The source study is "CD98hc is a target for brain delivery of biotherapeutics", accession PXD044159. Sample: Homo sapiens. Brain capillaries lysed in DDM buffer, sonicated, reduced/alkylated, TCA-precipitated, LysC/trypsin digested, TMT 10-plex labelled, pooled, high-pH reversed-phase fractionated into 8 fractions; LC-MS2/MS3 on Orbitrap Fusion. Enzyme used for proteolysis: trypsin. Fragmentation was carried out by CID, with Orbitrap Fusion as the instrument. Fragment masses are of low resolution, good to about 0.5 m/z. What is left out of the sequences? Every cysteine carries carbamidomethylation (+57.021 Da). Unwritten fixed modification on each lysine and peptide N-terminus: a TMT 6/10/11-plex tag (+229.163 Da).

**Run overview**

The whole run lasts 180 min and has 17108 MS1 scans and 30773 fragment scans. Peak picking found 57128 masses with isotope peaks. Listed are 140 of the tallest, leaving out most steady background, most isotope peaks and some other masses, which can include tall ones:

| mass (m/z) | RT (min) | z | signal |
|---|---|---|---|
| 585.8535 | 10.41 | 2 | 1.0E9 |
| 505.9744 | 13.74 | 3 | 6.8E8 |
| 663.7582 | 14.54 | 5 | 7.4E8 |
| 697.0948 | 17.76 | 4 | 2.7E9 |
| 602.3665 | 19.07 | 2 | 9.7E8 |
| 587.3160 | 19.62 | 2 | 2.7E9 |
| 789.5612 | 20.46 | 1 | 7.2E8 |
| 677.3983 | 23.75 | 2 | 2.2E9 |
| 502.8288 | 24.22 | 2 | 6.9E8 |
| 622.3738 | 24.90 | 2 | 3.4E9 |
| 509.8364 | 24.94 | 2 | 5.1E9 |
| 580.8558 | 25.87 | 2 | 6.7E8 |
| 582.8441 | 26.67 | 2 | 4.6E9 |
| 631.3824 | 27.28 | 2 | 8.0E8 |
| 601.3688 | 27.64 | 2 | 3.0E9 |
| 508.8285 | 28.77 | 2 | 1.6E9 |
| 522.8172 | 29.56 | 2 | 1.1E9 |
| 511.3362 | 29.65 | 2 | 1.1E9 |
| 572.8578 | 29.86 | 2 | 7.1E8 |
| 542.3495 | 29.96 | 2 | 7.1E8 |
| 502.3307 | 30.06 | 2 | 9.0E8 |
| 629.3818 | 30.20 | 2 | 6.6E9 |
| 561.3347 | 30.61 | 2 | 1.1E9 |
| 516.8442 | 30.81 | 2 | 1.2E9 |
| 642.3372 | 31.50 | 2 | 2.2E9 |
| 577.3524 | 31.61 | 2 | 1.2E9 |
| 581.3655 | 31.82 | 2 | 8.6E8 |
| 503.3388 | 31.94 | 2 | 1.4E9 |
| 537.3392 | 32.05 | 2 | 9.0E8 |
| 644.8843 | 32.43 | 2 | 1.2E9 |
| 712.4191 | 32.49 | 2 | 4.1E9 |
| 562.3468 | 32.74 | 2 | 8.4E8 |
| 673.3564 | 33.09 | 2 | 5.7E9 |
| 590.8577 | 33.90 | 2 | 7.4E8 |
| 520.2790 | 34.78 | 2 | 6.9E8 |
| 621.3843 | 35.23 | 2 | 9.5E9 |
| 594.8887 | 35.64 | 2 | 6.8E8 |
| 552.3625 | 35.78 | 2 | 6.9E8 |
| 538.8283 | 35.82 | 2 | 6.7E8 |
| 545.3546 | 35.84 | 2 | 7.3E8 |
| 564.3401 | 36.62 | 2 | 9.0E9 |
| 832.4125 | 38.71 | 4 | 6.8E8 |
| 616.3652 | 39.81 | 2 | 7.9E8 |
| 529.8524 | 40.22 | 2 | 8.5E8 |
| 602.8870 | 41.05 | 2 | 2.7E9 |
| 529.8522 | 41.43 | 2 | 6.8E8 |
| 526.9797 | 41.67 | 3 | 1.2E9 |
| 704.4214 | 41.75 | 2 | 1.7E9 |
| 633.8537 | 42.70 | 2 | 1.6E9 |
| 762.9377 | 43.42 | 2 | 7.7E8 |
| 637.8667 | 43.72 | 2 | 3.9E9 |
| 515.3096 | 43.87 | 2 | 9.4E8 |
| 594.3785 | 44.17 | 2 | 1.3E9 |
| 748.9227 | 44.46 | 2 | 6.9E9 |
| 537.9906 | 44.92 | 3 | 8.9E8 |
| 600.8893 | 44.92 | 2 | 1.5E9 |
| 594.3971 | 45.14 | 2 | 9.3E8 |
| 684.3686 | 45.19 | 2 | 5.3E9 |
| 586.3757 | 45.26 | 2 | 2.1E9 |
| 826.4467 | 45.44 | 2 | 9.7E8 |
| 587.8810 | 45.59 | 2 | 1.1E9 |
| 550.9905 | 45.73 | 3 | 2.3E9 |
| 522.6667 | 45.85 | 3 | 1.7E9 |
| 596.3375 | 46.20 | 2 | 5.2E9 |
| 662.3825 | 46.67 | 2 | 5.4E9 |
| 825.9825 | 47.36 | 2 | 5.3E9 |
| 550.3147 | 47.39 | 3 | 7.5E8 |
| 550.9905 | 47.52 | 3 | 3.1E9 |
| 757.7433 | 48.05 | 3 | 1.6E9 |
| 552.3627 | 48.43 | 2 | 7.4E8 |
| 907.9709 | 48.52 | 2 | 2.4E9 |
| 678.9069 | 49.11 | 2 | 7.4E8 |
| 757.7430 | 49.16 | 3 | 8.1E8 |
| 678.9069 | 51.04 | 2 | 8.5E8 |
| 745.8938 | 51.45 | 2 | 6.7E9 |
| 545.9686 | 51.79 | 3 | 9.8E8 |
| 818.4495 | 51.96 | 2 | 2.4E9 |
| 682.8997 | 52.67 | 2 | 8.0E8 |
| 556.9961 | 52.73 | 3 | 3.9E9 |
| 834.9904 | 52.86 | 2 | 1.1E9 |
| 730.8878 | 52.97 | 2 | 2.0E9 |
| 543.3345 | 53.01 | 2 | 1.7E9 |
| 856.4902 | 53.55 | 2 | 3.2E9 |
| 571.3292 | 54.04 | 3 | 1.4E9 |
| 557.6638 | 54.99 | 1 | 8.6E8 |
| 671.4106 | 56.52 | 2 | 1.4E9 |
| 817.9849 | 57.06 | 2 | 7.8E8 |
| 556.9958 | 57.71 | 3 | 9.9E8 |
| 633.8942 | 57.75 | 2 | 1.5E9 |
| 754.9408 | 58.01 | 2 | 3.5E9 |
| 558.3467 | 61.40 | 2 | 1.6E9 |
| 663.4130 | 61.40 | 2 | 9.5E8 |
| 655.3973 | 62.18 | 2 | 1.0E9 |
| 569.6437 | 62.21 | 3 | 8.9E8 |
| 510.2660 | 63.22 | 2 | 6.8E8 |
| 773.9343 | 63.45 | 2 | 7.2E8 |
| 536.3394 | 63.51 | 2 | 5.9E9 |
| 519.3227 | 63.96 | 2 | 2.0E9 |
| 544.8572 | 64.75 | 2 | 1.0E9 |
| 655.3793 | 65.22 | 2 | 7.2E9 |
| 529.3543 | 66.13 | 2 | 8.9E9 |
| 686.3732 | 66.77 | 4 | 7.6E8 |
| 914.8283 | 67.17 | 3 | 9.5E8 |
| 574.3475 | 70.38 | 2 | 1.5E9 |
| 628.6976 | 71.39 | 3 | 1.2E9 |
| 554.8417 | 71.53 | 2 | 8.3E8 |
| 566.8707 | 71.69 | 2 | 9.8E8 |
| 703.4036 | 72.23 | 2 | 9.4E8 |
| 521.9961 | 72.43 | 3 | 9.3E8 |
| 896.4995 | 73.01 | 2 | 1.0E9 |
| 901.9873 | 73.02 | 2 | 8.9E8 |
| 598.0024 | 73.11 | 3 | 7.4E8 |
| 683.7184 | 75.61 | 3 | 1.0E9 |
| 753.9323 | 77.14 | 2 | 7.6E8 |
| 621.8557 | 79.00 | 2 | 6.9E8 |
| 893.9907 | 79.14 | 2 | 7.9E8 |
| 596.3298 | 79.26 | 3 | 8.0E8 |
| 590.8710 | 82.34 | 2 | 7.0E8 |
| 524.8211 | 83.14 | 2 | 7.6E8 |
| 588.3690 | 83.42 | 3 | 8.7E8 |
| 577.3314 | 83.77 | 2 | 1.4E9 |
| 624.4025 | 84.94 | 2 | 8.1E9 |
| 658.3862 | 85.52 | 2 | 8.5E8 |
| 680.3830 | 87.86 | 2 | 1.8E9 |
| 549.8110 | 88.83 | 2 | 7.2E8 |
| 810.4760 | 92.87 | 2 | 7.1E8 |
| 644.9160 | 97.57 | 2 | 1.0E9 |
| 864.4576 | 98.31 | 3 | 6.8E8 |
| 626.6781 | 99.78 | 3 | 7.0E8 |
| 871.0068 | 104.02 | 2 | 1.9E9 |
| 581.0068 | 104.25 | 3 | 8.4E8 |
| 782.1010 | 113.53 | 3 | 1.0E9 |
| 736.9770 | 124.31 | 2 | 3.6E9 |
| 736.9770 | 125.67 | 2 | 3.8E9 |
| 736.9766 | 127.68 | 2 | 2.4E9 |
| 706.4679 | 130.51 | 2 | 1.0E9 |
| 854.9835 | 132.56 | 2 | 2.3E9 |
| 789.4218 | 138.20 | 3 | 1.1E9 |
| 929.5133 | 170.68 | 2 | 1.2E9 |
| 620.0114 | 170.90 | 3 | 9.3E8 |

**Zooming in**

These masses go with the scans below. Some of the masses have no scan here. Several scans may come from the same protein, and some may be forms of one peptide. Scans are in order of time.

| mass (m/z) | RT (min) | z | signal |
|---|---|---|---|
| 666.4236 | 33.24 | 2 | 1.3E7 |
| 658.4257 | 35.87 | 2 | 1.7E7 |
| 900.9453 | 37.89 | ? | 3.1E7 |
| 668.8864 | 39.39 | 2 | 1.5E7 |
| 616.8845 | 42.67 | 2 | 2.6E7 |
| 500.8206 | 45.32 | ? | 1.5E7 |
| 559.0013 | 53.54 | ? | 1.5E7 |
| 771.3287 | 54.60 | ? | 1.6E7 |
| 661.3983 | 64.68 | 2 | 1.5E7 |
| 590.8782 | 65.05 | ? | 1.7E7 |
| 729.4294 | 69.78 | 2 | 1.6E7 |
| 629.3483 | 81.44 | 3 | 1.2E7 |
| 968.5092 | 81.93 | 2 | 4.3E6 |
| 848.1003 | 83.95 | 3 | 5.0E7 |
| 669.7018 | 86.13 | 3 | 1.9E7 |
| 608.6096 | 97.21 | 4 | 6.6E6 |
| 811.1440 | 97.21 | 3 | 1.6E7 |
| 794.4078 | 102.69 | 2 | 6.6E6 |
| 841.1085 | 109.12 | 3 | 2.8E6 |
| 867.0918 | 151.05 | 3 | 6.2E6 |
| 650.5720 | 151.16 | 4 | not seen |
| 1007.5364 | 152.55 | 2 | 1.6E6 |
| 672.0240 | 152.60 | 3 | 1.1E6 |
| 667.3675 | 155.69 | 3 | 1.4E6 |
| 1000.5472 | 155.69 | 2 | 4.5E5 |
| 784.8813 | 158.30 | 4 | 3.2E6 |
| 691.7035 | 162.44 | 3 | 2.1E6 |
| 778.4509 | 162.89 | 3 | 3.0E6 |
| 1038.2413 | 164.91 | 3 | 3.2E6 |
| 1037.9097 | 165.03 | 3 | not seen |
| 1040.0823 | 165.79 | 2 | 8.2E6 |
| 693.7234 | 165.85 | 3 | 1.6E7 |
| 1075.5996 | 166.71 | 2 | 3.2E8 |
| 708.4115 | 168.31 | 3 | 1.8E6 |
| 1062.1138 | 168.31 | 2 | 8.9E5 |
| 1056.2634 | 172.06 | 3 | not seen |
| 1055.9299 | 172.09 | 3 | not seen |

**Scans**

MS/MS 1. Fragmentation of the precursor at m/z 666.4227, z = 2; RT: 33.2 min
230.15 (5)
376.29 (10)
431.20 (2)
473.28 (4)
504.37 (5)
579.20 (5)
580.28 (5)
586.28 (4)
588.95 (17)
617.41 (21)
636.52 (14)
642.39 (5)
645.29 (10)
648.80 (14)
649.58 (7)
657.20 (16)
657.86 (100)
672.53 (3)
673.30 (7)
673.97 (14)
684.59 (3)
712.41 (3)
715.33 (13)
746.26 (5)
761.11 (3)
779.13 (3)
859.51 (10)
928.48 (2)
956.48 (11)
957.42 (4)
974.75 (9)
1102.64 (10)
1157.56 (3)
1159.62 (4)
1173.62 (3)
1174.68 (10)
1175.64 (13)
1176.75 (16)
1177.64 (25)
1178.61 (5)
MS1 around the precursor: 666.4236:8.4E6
First choice: SRLELQK
Confidence: near certain, 98%
Peak assignments:
376.29 → y1
504.37 → y2
617.41 → y3
746.26 → y4
859.51 → y5
473.28 → b2
586.28 → b3
715.33 → b4
956.48 → b6
928.48 → a6
657.20 → parent-H2O++
957.42 → b6 isotope

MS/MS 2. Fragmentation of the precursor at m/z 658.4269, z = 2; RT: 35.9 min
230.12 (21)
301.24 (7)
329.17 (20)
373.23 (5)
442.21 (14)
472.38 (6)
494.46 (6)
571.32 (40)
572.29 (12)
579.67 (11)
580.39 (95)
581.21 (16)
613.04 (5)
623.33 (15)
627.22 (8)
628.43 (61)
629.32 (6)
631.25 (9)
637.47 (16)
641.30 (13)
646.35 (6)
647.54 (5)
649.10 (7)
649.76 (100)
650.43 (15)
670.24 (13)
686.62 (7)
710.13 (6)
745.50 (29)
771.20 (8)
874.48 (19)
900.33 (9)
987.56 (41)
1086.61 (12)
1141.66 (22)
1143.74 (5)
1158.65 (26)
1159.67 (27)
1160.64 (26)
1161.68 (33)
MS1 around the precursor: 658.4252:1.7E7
First choice: VIENVKR
Confidence: likely, 70%
Not ruled out: LEVVNKR, long shot, 20%
The fragments do not clearly separate these candidates.
Peak assignments, taking the likeliest candidate:
631.25 → y3
745.50 → y4
373.23 → y4++
874.48 → y5
987.56 → y6
494.46 → y6++
329.17 → b1
442.21 → b2
571.32 → b3
1141.66 → b6
301.24 → a1
649.76 → parent-H2O++
572.29 → b3 isotope

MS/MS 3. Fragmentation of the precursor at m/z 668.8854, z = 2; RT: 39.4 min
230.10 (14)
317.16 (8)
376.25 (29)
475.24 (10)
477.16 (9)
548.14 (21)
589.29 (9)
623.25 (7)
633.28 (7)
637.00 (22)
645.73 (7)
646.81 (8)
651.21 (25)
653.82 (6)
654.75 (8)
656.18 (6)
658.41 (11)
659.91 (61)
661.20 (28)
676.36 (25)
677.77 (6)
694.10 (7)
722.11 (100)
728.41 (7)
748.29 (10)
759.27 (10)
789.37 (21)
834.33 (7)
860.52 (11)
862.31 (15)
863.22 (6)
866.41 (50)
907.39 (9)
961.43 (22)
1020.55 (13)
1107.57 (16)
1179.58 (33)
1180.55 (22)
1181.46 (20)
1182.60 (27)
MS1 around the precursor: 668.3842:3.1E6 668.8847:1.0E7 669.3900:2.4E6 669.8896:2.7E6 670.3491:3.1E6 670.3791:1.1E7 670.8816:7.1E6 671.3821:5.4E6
First choice: SCAISNVK
Confidence: near certain, 99%
Peak assignments:
376.25 → y1
475.24 → y2
589.29 → y3
676.36 → y4
789.37 → y5
860.52 → y6
1020.55 → y7
317.16 → b1
477.16 → b2
548.14 → b3
661.20 → b4
748.29 → b5
862.31 → b6
961.43 → b7
658.41 → y4-H2O
633.28 → a4
834.33 → a6
659.91 → parent-H2O++
863.22 → b6 isotope

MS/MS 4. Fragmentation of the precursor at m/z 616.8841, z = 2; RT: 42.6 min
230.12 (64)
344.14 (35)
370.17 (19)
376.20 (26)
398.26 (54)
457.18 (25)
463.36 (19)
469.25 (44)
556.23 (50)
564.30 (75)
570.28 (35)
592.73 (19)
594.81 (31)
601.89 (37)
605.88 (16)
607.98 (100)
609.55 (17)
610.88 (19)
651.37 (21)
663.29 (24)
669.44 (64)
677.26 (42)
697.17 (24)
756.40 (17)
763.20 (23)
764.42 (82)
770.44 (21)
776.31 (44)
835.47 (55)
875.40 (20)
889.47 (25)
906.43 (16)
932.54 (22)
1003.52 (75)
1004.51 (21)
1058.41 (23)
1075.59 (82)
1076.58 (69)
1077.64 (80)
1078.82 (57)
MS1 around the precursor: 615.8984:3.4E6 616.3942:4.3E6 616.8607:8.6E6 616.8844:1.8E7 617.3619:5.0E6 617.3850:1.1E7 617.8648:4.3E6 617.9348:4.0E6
First choice: PAASITSK
Confidence: very likely, 90%
Peak assignments:
376.20 → y1
463.36 → y2
564.30 → y3
677.26 → y4
764.42 → y5
835.47 → y6
906.43 → y7
398.26 → b2
469.25 → b3
556.23 → b4
669.44 → b5
770.44 → b6
889.47 → y7-NH3
651.37 → b5-H2O
370.17 → a2
607.98 → parent-H2O++

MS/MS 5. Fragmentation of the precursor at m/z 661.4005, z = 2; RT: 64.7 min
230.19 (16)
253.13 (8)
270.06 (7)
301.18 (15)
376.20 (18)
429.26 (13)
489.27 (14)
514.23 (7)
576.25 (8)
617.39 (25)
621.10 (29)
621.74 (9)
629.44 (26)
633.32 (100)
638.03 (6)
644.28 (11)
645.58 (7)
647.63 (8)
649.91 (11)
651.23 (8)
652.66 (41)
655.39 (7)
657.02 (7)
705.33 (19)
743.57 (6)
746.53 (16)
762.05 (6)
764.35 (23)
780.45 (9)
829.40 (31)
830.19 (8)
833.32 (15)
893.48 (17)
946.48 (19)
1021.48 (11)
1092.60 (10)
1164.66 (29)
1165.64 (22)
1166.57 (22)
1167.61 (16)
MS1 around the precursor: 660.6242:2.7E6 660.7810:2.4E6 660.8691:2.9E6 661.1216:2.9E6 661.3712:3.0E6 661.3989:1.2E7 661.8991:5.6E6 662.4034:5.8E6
First choice: AQFEQLK
Confidence: very likely, 90%
Peak assignments:
376.20 → y1
489.27 → y2
617.39 → y3
746.53 → y4
893.48 → y5
1021.48 → y6
301.18 → b1
429.26 → b2
576.25 → b3
705.33 → b4
833.32 → b5
946.48 → b6
652.66 → parent-H2O++

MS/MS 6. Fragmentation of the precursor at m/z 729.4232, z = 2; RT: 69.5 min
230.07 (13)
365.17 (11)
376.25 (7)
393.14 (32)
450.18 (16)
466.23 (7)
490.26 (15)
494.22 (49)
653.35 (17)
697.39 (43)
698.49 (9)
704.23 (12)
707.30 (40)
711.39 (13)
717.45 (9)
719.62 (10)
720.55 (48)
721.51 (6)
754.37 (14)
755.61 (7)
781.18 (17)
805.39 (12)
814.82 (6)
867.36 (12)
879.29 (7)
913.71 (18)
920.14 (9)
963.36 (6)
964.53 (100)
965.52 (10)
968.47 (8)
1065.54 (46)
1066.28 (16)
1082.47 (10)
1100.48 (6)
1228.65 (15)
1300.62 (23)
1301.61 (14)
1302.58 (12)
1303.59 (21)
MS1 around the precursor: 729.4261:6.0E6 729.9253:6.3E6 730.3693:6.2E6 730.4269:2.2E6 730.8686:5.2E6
First choice: YTPLTYNK
Confidence: near certain, 99%
Peak assignments:
376.25 → y1
490.26 → y2
653.35 → y3
754.37 → y4
867.36 → y5
964.53 → y6
1065.54 → y7
393.14 → b1
494.22 → b2
704.23 → b4
805.39 → b5
968.47 → b6
1082.47 → b7
365.17 → a1
466.23 → a2
720.55 → parent-H2O++
965.52 → y6 isotope

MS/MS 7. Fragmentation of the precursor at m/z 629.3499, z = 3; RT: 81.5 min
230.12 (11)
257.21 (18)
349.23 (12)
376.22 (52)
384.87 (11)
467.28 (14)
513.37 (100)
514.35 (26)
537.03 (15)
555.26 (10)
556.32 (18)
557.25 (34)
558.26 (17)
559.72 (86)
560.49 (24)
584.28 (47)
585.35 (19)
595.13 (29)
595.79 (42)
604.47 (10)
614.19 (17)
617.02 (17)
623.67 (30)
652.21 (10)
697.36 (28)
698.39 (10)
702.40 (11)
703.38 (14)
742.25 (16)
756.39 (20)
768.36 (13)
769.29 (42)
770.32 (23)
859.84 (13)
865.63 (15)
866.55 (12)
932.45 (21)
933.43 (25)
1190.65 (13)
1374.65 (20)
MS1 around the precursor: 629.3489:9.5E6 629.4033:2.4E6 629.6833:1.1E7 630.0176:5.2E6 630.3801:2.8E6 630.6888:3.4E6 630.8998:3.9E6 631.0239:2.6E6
First choice: AGGAAPDYWALAHK
Confidence: near certain, 99%
Peak assignments:
376.22 → y1
513.37 → y2
257.21 → y2++
584.28 → y3
697.36 → y4
349.23 → y4++
768.36 → y5
384.87 → y5++
617.02 → y8++
557.25 → b5
769.29 → b7
932.45 → b8
595.79 → b10++
652.21 → b11++
559.72 → b9++ or y7++
623.67 → parent-H2O+++
514.35 → y2 isotope
585.35 → y3 isotope
698.39 → y4 isotope
770.32 → b7 isotope

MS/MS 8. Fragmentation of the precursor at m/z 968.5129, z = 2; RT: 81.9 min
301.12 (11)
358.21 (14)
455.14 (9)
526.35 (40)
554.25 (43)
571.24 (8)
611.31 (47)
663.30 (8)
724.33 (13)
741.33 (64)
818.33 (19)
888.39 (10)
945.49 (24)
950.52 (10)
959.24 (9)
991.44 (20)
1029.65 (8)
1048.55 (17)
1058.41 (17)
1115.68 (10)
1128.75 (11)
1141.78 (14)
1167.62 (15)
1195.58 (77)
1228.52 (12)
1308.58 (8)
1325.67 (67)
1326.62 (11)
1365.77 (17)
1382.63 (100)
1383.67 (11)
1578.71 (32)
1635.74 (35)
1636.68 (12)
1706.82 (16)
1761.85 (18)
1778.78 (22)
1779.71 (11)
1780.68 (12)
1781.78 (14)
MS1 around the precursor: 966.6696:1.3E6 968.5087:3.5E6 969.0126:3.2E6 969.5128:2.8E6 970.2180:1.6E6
First choice: AGPVGPP[+15.9949]GLGFP[+15.9949]GPP[+15.9949]GER
Confidence: likely, 70%
Not ruled out: another sequence or form, long shot, 30%
Peak assignments:
571.24 → y5
741.33 → y7
888.39 → y8
945.49 → y9
1058.41 → y10
1115.68 → y11
1228.52 → y12
1325.67 → y13
663.30 → y13++
1382.63 → y14
1578.71 → y16
1635.74 → y17
818.33 → y17++
301.12 → b1
358.21 → b2
455.14 → b3
554.25 → b4
611.31 → b5
991.44 → b9
1048.55 → b10
1195.58 → b11
1365.77 → b13
1761.85 → b17
724.33 → y7-NH3
526.35 → a4
1167.62 → a11
1308.58 → b12 or y13-NH3
959.24 → parent-H2O++
1326.62 → y13 isotope
1383.67 → y14 isotope
1636.68 → y17 isotope

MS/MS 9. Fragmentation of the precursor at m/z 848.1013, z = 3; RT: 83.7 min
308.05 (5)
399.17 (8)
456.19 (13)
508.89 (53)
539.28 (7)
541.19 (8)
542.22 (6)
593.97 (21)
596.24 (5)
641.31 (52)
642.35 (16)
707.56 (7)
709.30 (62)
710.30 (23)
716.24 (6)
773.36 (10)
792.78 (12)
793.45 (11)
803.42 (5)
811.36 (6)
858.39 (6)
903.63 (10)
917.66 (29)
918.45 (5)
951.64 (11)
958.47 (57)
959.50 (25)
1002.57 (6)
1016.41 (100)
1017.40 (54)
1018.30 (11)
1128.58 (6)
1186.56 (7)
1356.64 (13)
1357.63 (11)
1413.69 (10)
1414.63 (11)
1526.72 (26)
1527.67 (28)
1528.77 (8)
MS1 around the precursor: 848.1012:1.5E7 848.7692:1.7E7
First choice: GPTGVP[+15.9949]GFP[+15.9949]GLDGIP[+15.9949]GHP[+15.9949]GPP[+15.9949]GPR
Confidence: likely, 65%
Not ruled out: another sequence or form, long shot, 35%
Peak assignments:
539.28 → y5
596.24 → y6
709.30 → y7
1016.41 → y10
508.89 → y10++
1186.56 → y12
593.97 → y12++
1414.63 → y14
792.78 → y16++
951.64 → y19++
641.31 → b5
811.36 → b7
958.47 → b8
1128.58 → b10
1356.64 → b12
1413.69 → b13
1526.72 → b14
917.66 → b17++
1002.57 → b19++
642.35 → b5 isotope
710.30 → y7 isotope
959.50 → b8 isotope
1017.40 → y10 isotope
1357.63 → b12 isotope
1527.67 → b14 isotope

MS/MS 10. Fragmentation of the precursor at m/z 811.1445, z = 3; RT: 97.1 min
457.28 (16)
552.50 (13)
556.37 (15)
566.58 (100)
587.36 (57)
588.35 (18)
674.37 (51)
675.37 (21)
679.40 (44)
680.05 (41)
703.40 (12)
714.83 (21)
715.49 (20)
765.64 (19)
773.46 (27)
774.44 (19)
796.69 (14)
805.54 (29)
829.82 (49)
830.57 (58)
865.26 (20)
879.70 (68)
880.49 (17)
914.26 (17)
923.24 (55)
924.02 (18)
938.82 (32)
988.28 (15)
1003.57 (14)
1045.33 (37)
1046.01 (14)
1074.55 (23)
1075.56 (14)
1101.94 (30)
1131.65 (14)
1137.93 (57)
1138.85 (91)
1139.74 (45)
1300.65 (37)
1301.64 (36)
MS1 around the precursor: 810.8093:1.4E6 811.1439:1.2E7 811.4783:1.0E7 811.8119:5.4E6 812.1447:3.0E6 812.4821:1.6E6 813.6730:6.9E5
First choice: LNVFAKPEATEVSPNK
Confidence: near certain, 99%
Peak assignments:
587.36 → y3
674.37 → y4
773.46 → y5
1003.57 → y7
1074.55 → y8
1300.65 → y10
865.26 → y12++
938.82 → y13++
988.28 → y14++
1045.33 → y15++
457.28 → b2
556.37 → b3
703.40 → b4
1131.65 → b6
566.58 → b6++
679.40 → b8++
714.83 → b9++
765.64 → b10++
879.70 → b12++
923.24 → b13++
829.82 → b11++ or y11++
588.35 → y3 isotope
675.37 → y4 isotope
1075.56 → y8 isotope
1301.64 → y10 isotope

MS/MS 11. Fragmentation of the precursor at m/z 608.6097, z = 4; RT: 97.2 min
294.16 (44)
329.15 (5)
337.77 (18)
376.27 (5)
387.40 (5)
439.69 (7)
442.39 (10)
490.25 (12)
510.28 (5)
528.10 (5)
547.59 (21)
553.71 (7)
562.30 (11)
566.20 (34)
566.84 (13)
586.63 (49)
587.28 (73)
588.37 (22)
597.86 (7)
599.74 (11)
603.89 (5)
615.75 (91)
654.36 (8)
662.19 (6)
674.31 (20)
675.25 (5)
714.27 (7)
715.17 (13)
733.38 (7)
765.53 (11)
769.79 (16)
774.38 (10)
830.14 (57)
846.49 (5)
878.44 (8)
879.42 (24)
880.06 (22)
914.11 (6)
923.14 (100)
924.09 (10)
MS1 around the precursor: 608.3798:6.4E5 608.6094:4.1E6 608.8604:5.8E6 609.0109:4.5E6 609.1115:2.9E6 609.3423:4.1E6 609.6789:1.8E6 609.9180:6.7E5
The same neutral mass as scan 10, in a different charge state and at about the same time. Shared peaks include that scan's b6++, b9++, b10++, b12++, b13++, y3 and y4.
First choice: LNVFAKPEATEVSPNK
Confidence: near certain, 99%
Peak assignments:
376.27 → y1
490.25 → y2
587.28 → y3
294.16 → y3++
674.31 → y4
337.77 → y4++
387.40 → y5++
774.38 → b5
566.20 → b6++
715.17 → b9++
765.53 → b10++
830.14 → b11++
879.42 → b12++
923.14 → b13++
914.11 → b13-H2O++
588.37 → y3 isotope
675.25 → y4 isotope

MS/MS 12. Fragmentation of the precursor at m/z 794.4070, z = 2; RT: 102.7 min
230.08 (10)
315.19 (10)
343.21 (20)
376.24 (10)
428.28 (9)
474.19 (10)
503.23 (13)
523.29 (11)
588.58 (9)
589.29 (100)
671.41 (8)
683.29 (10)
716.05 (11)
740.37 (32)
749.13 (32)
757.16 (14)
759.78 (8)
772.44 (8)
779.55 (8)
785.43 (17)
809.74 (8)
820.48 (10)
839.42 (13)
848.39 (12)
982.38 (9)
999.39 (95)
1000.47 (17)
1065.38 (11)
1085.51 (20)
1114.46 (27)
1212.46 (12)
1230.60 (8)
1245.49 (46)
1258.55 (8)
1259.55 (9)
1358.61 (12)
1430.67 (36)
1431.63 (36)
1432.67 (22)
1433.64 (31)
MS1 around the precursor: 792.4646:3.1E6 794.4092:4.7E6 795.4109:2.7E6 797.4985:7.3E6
First choice: IMDCVGCFK
Confidence: near certain, 99%
Peak assignments:
376.24 → y1
523.29 → y2
683.29 → y3
740.37 → y4
839.42 → y5
999.39 → y6
1114.46 → y7
1245.49 → y8
343.21 → b1
474.19 → b2
589.29 → b3
749.13 → b4
848.39 → b5
1065.38 → b7
1212.46 → b8
982.38 → y6-NH3
315.19 → a1
785.43 → parent-H2O++
1000.47 → y6 isotope

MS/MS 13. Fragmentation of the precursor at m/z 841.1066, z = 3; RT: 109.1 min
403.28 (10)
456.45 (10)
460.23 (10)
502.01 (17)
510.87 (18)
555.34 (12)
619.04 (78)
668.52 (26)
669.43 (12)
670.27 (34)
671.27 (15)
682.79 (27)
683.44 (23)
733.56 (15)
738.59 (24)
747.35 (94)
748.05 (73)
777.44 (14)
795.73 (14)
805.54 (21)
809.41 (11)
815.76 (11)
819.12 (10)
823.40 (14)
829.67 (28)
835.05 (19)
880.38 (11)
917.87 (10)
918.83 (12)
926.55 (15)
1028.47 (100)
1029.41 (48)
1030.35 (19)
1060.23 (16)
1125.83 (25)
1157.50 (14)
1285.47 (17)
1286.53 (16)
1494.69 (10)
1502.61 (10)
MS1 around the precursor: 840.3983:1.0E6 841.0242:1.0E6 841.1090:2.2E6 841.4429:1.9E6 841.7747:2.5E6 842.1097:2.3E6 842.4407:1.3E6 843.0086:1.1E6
First choice: LLVLHSQTDQEPTCPLGMPR
Confidence: near certain, 99%
Peak assignments:
403.28 → y3
460.23 → y4
670.27 → y6
1028.47 → y9
1157.50 → y10
1285.47 → y11
815.76 → y14++
456.45 → b2
555.34 → b3
668.52 → b4
805.54 → b5
510.87 → b7++
682.79 → b10++
747.35 → b11++
795.73 → b12++
926.55 → b14++
1060.23 → b17++
1125.83 → b18++
738.59 → b11-H2O++
777.44 → a5
619.04 → b9++ or y16+++
835.05 → parent-H2O+++
669.43 → b4 isotope
671.27 → y6 isotope
1029.41 → y9 isotope
1286.53 → y11 isotope

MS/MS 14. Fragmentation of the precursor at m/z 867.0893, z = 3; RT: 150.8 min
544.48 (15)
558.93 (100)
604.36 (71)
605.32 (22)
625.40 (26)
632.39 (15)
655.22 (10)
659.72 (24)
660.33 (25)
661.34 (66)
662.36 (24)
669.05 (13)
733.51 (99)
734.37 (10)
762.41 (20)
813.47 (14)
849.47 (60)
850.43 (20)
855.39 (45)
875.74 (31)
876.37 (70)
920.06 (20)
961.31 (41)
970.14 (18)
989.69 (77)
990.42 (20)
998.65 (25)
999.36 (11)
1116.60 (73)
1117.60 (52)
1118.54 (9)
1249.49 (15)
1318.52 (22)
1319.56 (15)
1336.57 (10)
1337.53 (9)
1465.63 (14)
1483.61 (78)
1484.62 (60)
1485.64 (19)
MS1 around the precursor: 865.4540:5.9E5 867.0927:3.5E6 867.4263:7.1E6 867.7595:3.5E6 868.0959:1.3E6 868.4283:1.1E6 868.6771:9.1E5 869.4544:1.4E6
First choice: YFAYDCEASFPGISTGPMK
Confidence: very likely, 90%
Peak assignments:
604.36 → y3
661.34 → y4
762.41 → y5
849.47 → y6
1116.60 → y9
558.93 → y9++
632.39 → y10++
1249.49 → b8
625.40 → b8++
1336.57 → b9
669.05 → b9++
1483.61 → b10
876.37 → b13++
970.14 → b15++
998.65 → b16++
1318.52 → b9-H2O
659.72 → b9-H2O++
1465.63 → b10-H2O
733.51 → b10-H2O++
989.69 → b16-H2O++
605.32 → y3 isotope
662.36 → y4 isotope
850.43 → y6 isotope
1117.60 → y9 isotope
1319.56 → b9-H2O isotope
1337.53 → b9 isotope
1484.62 → b10 isotope

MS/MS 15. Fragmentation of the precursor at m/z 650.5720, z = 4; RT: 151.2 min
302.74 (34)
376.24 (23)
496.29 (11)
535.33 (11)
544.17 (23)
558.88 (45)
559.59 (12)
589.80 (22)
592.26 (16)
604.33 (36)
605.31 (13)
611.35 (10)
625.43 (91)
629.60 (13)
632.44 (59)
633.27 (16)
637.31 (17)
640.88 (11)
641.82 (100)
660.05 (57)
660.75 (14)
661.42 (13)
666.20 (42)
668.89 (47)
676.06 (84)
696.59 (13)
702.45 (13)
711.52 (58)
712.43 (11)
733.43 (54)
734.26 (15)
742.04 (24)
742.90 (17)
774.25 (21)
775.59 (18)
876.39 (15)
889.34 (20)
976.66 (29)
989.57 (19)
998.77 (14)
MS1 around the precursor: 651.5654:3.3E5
The same neutral mass as scan 14, in a different charge state and at about the same time. The peaks in common include scan 14's b8++, b9++, b13++, b16++, y3, y4, y9++ and y10++.
First choice: YFAYDCEASFPGISTGPMK
Confidence: near certain, 99%
Peak assignments:
376.24 → y1
604.33 → y3
302.74 → y3++
661.42 → y4
558.88 → y9++
632.44 → y10++
676.06 → y11++
711.52 → y12++
611.35 → b3
774.25 → b4
889.34 → b5
625.43 → b8++
668.89 → b9++
876.39 → b13++
998.77 → b16++
702.45 → y12-H2O++
660.05 → b9-H2O++
733.43 → b10-H2O++
989.57 → b16-H2O++
605.31 → y3 isotope

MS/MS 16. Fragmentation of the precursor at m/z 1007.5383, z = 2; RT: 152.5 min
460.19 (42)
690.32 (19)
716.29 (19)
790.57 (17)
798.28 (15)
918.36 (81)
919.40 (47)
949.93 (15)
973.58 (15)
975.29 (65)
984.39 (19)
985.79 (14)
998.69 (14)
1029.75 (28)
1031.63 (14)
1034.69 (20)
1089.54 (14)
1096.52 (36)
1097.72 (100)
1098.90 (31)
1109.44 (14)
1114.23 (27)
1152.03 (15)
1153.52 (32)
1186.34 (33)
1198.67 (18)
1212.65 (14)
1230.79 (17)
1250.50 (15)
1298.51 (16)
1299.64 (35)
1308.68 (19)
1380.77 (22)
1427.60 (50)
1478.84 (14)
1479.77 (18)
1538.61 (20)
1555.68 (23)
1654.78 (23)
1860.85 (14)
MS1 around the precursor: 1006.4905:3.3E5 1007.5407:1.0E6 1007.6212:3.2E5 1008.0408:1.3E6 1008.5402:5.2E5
First choice: MVQQSDLGQYVTFLR
Confidence: very likely, 90%
Peak assignments:
798.28 → y6
1096.52 → y9
1298.51 → y11
460.19 → b2
716.29 → b4
918.36 → b6
1031.63 → b7
1478.84 → b11
1198.67 → b9-H2O
998.69 → parent-H2O++
919.40 → b6 isotope

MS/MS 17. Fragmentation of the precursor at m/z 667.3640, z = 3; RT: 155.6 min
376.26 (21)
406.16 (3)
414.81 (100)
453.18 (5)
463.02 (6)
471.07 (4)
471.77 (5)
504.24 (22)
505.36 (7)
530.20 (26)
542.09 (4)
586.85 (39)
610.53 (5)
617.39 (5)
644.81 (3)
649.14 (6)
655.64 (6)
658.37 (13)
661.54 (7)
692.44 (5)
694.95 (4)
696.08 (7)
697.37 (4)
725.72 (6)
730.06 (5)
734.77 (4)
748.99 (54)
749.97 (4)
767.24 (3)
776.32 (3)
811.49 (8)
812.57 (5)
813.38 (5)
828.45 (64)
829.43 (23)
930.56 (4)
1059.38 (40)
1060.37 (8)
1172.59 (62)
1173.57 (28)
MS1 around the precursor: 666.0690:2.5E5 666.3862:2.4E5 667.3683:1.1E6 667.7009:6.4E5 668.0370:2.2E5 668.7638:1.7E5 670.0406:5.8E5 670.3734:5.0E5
First choice: GFFADYEIPNLQK
Confidence: very likely, 90%
Peak assignments:
376.26 → y1
504.24 → y2
828.45 → y5
414.81 → y5++
471.77 → y6++
767.24 → b5
1059.38 → b7
530.20 → b7++
1172.59 → b8
586.85 → b8++
692.44 → b10++
748.99 → b11++
811.49 → y5-NH3
406.16 → a2
505.36 → y2 isotope
812.57 → y5-NH3 isotope
829.43 → y5 isotope
1060.37 → b7 isotope
1173.57 → b8 isotope

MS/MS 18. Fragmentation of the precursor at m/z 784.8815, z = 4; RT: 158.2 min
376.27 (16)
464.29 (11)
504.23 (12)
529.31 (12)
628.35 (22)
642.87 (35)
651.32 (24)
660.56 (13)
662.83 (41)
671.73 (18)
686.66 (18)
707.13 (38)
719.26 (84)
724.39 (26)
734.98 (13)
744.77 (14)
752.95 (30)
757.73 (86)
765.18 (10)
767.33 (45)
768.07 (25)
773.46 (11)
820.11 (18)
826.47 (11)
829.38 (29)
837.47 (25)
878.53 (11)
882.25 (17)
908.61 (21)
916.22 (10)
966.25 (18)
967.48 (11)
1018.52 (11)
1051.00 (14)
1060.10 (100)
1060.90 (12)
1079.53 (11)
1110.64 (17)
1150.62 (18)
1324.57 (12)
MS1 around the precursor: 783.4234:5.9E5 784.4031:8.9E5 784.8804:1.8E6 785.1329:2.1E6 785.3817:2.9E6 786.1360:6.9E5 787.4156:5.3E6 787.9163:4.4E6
First choice: SVILDCTPTGTHDHYMLEWFLTDR
Confidence: near certain, 99%
Peak assignments:
504.23 → y4
651.32 → y5
837.47 → y6
1079.53 → y8
1060.10 → y17++
707.13 → y17+++
1110.64 → y18++
529.31 → b3
757.73 → b5
1018.52 → b7
1150.62 → b18++
767.33 → b18+++
878.53 → b20+++
916.22 → b21+++
1051.00 → y17-H2O++
882.25 → y13++ or b14++

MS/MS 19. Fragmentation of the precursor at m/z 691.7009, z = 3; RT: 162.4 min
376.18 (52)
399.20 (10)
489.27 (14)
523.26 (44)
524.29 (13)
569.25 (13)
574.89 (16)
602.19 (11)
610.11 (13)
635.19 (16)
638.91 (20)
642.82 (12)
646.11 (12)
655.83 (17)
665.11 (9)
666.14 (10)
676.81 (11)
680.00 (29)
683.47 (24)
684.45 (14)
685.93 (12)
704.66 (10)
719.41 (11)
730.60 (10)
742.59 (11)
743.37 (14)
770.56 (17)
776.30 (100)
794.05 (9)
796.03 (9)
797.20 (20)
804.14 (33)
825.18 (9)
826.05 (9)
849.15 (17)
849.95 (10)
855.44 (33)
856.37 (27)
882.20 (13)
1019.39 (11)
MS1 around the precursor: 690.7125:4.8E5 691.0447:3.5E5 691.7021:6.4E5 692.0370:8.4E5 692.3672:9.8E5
First choice: IWNVIYEENCFK
Confidence: near certain, 99%
Peak assignments:
376.18 → y1
523.26 → y2
797.20 → y4
399.20 → y4++
855.44 → b5
638.91 → b8++
776.30 → b10++
685.93 → parent-H2O+++
524.29 → y2 isotope

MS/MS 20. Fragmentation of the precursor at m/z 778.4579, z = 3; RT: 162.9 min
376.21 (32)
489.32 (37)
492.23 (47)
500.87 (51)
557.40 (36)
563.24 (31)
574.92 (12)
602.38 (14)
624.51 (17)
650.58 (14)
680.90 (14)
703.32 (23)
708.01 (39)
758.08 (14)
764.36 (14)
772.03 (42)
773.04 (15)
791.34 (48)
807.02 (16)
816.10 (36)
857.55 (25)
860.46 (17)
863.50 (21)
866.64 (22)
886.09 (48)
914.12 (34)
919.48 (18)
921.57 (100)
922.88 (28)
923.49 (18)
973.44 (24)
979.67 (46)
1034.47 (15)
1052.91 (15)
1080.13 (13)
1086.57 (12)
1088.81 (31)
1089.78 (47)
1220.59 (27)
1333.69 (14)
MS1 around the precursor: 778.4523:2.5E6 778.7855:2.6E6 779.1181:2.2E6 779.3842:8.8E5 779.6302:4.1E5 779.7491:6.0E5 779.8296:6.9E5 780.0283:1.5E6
First choice: PLQPVVHIWDSETLLK
Confidence: near certain, 99%
Peak assignments:
376.21 → y1
489.32 → y2
602.38 → y3
703.32 → y4
919.48 → y6
1034.47 → y7
1220.59 → y8
1333.69 → y9
764.36 → b5
863.50 → b6
500.87 → b7++
557.40 → b8++
650.58 → b9++
708.01 → b10++
816.10 → b12++
866.64 → b13++
922.88 → b14++
979.67 → b15++
807.02 → b12-H2O++
857.55 → b13-H2O++
914.12 → b14-H2O++

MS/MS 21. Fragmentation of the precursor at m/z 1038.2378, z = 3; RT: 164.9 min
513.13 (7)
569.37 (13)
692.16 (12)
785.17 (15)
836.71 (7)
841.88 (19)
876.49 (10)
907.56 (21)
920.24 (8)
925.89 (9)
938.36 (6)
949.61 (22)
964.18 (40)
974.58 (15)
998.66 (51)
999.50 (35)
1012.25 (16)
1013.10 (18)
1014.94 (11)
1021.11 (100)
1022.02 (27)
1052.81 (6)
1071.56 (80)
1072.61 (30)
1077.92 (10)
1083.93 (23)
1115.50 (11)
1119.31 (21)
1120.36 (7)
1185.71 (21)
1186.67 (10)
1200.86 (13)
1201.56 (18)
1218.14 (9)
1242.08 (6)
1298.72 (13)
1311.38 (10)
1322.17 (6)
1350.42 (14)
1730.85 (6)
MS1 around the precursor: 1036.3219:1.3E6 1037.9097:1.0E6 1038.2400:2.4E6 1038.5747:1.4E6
First choice: EPLPPIQQHIWNMLNPPAEVTTK isolated at M+1
Confidence: very likely, 85%
Not ruled out: another sequence or form, long shot, 15%
Peak assignments:
974.58 → y7
1071.56 → y8
1185.71 → y9
1298.72 → y10
569.37 → b3
876.49 → b6
692.16 → b10++
785.17 → b11++
841.88 → b12++
907.56 → b13++
964.18 → b14++
1021.11 → b15++
1218.14 → b19++
1012.25 → b15-H2O++
1072.61 → y8 isotope
1186.67 → y9 isotope

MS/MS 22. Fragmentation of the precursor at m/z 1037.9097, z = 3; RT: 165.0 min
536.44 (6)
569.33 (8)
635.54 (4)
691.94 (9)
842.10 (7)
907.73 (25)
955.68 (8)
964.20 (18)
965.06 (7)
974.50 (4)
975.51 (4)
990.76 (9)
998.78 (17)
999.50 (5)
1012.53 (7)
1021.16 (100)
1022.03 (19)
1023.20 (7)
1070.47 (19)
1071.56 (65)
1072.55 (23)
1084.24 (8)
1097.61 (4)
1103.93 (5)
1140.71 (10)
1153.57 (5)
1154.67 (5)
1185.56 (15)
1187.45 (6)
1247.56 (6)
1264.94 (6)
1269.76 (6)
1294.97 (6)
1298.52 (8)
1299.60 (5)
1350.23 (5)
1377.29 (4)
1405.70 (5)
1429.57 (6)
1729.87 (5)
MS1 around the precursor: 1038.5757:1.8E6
First choice: EPLPPIQQHIWNMLNPPAEVTTK
Confidence: near certain, 99%
Peak assignments:
974.50 → y7
1071.56 → y8
536.44 → y8++
1185.56 → y9
1298.52 → y10
1429.57 → y11
1729.87 → y13
990.76 → y15++
1377.29 → y22++
569.33 → b3
1269.76 → b9
635.54 → b9++
691.94 → b10++
842.10 → b12++
907.73 → b13++
964.20 → b14++
1021.16 → b15++
1153.57 → b18++
1072.55 → y8 isotope
1299.60 → y10 isotope

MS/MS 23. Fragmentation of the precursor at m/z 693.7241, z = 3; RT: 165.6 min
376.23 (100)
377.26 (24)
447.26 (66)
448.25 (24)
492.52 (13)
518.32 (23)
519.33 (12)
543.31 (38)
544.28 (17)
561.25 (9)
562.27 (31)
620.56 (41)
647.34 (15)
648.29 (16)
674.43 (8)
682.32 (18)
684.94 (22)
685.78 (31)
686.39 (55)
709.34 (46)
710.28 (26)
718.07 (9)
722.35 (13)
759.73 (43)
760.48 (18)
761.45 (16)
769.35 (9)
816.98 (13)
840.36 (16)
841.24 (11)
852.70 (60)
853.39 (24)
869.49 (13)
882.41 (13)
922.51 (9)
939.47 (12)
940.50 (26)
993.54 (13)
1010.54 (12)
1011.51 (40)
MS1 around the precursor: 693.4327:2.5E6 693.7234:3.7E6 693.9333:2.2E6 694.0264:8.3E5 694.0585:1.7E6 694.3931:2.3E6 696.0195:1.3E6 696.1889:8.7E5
First choice: LTVPELTQQMFDAK
Confidence: near certain, 99%
Peak assignments:
376.23 → y1
447.26 → y2
562.27 → y3
709.34 → y4
840.36 → y5
543.31 → b3
882.41 → b6
492.52 → b7++
620.56 → b9++
685.78 → b10++
759.73 → b11++
816.98 → b12++
852.70 → b13++
769.35 → b5 or y11++
377.26 → y1 isotope
448.25 → y2 isotope
710.28 → y4 isotope

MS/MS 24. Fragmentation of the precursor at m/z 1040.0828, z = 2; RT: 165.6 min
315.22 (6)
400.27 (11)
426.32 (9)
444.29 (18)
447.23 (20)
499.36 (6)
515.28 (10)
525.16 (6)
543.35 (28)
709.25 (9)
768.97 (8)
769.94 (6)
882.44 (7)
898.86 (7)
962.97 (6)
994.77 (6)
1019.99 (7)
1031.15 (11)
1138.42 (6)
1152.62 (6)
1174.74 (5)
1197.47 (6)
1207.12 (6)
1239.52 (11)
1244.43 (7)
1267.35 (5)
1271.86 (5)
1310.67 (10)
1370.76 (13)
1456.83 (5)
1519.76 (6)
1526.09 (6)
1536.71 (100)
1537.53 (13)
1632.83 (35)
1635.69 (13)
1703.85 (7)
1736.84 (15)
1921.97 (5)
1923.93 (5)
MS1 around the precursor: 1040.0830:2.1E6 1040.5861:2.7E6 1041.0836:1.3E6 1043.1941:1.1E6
The same neutral mass as scan 23, in a different charge state and at about the same time. Shared peaks include that scan's b3, b6, y2 and y4.
First choice: LTVPELTQQMFDAK
Confidence: near certain, 99%
Peak assignments:
447.23 → y2
709.25 → y4
1197.47 → y8
1310.67 → y9
1536.71 → y11
768.97 → y11++
1635.69 → y12
1736.84 → y13
444.29 → b2
543.35 → b3
882.44 → b6
1239.52 → b9
1370.76 → b10
1632.83 → b12
1703.85 → b13
1519.76 → y11-NH3
426.32 → b2-H2O
525.16 → b3-H2O
315.22 → a1
515.28 → a3
1031.15 → parent-H2O++
1537.53 → y11 isotope

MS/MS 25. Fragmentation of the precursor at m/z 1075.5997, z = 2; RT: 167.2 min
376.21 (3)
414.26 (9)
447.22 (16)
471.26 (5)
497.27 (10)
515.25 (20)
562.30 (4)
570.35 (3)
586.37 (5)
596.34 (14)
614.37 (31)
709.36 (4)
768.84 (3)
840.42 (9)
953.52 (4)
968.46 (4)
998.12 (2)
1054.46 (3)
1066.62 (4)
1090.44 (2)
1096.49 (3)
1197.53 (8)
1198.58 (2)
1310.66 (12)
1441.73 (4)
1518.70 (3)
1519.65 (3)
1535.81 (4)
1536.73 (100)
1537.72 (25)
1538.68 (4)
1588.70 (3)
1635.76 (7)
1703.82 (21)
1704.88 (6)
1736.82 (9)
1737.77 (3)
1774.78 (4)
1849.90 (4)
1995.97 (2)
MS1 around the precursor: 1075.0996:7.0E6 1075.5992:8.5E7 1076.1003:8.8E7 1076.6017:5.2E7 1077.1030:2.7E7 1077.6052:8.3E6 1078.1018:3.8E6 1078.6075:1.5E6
Against scan 24, the neutral mass is about 71.03 Da heavier. Shared peaks include that scan's y2, y4, y8, y11, y11++, y12 and y13. Shifted by that mass: that scan's b2 to 515.25 (b3 here), b3 to 614.37 (b4 here), b6 to 953.52 (b7 here), b10 to 1441.73 (b11 here), b12 to 1703.82 (b13 here).
First choice: ALTVPELTQQMFDAK
Confidence: near certain, 99%
Peak assignments:
376.21 → y1
447.22 → y2
562.30 → y3
709.36 → y4
968.46 → y6
1096.49 → y7
1197.53 → y8
1536.73 → y11
768.84 → y11++
1635.76 → y12
1736.82 → y13
1849.90 → y14
414.26 → b2
515.25 → b3
614.37 → b4
953.52 → b7
1054.46 → b8
1441.73 → b11
1588.70 → b12
1703.82 → b13
1774.78 → b14
1518.70 → y11-H2O
497.27 → b3-H2O
596.34 → b4-H2O
586.37 → a4
840.42 → y5 or b6
1310.66 → y9 or b10
1066.62 → parent-H2O++
1198.58 → y8 isotope
1537.72 → y11 isotope
1704.88 → b13 isotope
1737.77 → y13 isotope

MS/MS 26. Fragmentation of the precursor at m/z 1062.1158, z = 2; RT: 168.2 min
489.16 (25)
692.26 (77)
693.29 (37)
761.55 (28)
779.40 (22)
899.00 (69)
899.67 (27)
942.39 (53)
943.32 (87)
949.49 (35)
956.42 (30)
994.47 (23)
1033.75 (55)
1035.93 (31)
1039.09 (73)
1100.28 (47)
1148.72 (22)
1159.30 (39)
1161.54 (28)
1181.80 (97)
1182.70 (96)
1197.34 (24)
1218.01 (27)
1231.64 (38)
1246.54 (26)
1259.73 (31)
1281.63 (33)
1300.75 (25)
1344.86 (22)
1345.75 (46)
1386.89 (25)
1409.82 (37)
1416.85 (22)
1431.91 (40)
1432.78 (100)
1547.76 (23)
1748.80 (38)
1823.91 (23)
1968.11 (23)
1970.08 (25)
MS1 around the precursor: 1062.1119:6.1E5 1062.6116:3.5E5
First choice: AFEDSYPQLQLIIK
Confidence: very likely, 90%
Peak assignments:
489.16 → y2
956.42 → y6
1181.80 → y8
1344.86 → y9
1431.91 → y10
692.26 → b4
779.40 → b5
942.39 → b6
693.29 → b4 isotope

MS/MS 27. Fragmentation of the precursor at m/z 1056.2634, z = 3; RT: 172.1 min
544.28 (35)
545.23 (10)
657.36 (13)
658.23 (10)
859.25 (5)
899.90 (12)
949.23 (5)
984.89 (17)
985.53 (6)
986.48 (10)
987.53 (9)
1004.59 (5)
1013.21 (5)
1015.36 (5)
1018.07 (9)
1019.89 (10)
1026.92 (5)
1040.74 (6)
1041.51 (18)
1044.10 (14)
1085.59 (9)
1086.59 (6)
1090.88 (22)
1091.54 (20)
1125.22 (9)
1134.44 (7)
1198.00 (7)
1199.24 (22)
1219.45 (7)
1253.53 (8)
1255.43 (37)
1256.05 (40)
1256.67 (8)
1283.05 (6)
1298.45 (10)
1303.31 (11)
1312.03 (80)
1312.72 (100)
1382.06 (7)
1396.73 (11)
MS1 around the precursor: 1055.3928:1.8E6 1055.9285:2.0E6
First choice: EQALSTLQLEHTSTQALVSELLPAK isolated at M+1
Confidence: long shot, 30%
Not ruled out: EQALSTLQLEHTSTQ[+0.9840]ALVSELLPAK, long shot, 25%; EQALSTLQ[+0.9840]LEHTSTQALVSELLPAK, long shot, 15%; EQ[+0.9840]ALSTLQLEHTSTQALVSELLPAK, long shot, 10%; another sequence or form, long shot, 20%
Peak assignments, taking the likeliest candidate:
544.28 → y3
657.36 → y4
986.48 → y7
1085.59 → y8
859.25 → b6
949.23 → b15++
984.89 → b16++
1041.51 → b17++
1090.88 → b18++
1255.43 → b21++
1312.03 → b22++
1125.22 → b19-H2O++
545.23 → y3 isotope
1086.59 → y8 isotope

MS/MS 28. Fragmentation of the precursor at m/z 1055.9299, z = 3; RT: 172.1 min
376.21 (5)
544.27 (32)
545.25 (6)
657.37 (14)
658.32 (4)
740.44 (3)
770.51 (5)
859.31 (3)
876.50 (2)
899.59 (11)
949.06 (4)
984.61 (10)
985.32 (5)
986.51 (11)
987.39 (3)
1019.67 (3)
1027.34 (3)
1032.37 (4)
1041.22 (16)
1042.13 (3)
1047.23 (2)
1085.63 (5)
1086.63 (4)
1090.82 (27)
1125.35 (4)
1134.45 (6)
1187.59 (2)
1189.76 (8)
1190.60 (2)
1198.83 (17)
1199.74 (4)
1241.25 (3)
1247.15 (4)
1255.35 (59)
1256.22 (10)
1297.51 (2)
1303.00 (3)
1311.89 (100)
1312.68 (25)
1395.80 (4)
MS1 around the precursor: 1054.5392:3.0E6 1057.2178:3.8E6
First choice: EQALSTLQLEHTSTQALVSELLPAK
Confidence: very likely, 90%
Peak assignments:
376.21 → y1
544.27 → y3
657.37 → y4
770.51 → y5
899.59 → y6
986.51 → y7
1085.63 → y8
859.31 → b6
949.06 → b15++
984.61 → b16++
1041.22 → b17++
1090.82 → b18++
1255.35 → b21++
1311.89 → b22++
1189.76 → b20-H2O++
1198.83 → b20++ or y9
545.25 → y3 isotope
658.32 → y4 isotope
987.39 → y7 isotope
1086.63 → y8 isotope

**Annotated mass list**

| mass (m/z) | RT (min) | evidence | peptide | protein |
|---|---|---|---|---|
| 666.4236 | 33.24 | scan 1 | SRLELQK | SMC3 |
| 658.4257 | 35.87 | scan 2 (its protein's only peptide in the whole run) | VIENVKR (uncertain) | ZSWIM8, if the peptide is right (rests on one peptide) |
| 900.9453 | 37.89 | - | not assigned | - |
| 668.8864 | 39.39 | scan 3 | SCAISNVK | ALDH1L1 |
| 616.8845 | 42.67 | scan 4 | PAASITSK | - |
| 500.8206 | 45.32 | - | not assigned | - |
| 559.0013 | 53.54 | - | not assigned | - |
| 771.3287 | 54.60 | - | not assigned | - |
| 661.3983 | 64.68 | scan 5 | AQFEQLK | - |
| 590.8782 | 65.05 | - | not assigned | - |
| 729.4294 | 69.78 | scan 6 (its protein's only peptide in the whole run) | YTPLTYNK | SLC6A13 (rests on one peptide) |
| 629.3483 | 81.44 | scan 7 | AGGAAPDYWALAHK | IQSEC1 |
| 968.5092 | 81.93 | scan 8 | AGPVGPP[+15.9949]GLGFP[+15.9949]GPP[+15.9949]GER (uncertain) | COL4A4, if the peptide is right |
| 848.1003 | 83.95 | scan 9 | GPTGVP[+15.9949]GFP[+15.9949]GLDGIP[+15.9949]GHP[+15.9949]GPP[+15.9949]GPR (uncertain) | COL4A4, if the peptide is right |
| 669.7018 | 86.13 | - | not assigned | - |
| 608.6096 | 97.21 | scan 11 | LNVFAKPEATEVSPNK | BCAM |
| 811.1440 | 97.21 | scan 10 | LNVFAKPEATEVSPNK | BCAM |
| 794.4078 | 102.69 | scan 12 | IMDCVGCFK | ERO1A |
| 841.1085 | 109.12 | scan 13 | LLVLHSQTDQEPTCPLGMPR | COL4A4 |
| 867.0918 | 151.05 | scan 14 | YFAYDCEASFPGISTGPMK | LAMB1 |
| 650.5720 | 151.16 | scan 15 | YFAYDCEASFPGISTGPMK | LAMB1 |
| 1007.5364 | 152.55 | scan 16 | MVQQSDLGQYVTFLR | ALG2 |
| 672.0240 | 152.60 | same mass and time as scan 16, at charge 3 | MVQQSDLGQYVTFLR | ALG2 |
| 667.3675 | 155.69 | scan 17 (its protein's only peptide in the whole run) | GFFADYEIPNLQK | BST1 (rests on one peptide) |
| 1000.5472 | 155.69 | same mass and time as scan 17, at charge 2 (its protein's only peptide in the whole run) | GFFADYEIPNLQK | BST1 (rests on one peptide) |
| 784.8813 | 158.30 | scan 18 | SVILDCTPTGTHDHYMLEWFLTDR | BCAM |
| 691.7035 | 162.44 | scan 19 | IWNVIYEENCFK | ERO1A |
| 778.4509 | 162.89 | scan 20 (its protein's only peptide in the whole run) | PLQPVVHIWDSETLLK | EML3 (rests on one peptide) |
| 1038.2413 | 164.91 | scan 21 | EPLPPIQQHIWNMLNPPAEVTTK isolated at M+1 | XRCC5 |
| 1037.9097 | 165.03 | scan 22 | EPLPPIQQHIWNMLNPPAEVTTK | XRCC5 |
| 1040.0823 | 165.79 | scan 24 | LTVPELTQQMFDAK | TUBB4A (or a close relative) |
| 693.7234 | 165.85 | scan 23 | LTVPELTQQMFDAK | TUBB4A (or a close relative) |
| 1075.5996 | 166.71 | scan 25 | ALTVPELTQQMFDAK | TUBB4A (or a close relative) |
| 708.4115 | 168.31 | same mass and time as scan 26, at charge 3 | AFEDSYPQLQLIIK | VPS35L |
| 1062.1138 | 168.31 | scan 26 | AFEDSYPQLQLIIK | VPS35L |
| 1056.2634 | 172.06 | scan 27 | EQALSTLQLEHTSTQALVSELLPAK isolated at M+1 (modification uncertain) | NUMA1 |
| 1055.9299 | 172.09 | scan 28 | EQALSTLQLEHTSTQALVSELLPAK | NUMA1 |

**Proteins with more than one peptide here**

- Scans 10, 11 and 18: 2 peptides of Basal cell adhesion molecule (BCAM, P50895). These scans cover residues 48-71 and 141-156 of its 628 residues.
- Scans 12 and 19: 2 peptides of ERO1-like protein alpha (ERO1A, Q96HE7). These scans cover residues 199-210 and 388-396 of its 468 residues.
- Scans 23, 24 and 25: 2 peptides of Tubulin beta-4A chain (TUBB4A, P04350). These scans cover residues 283-297 of its 444 residues. Each could also come from a close relative.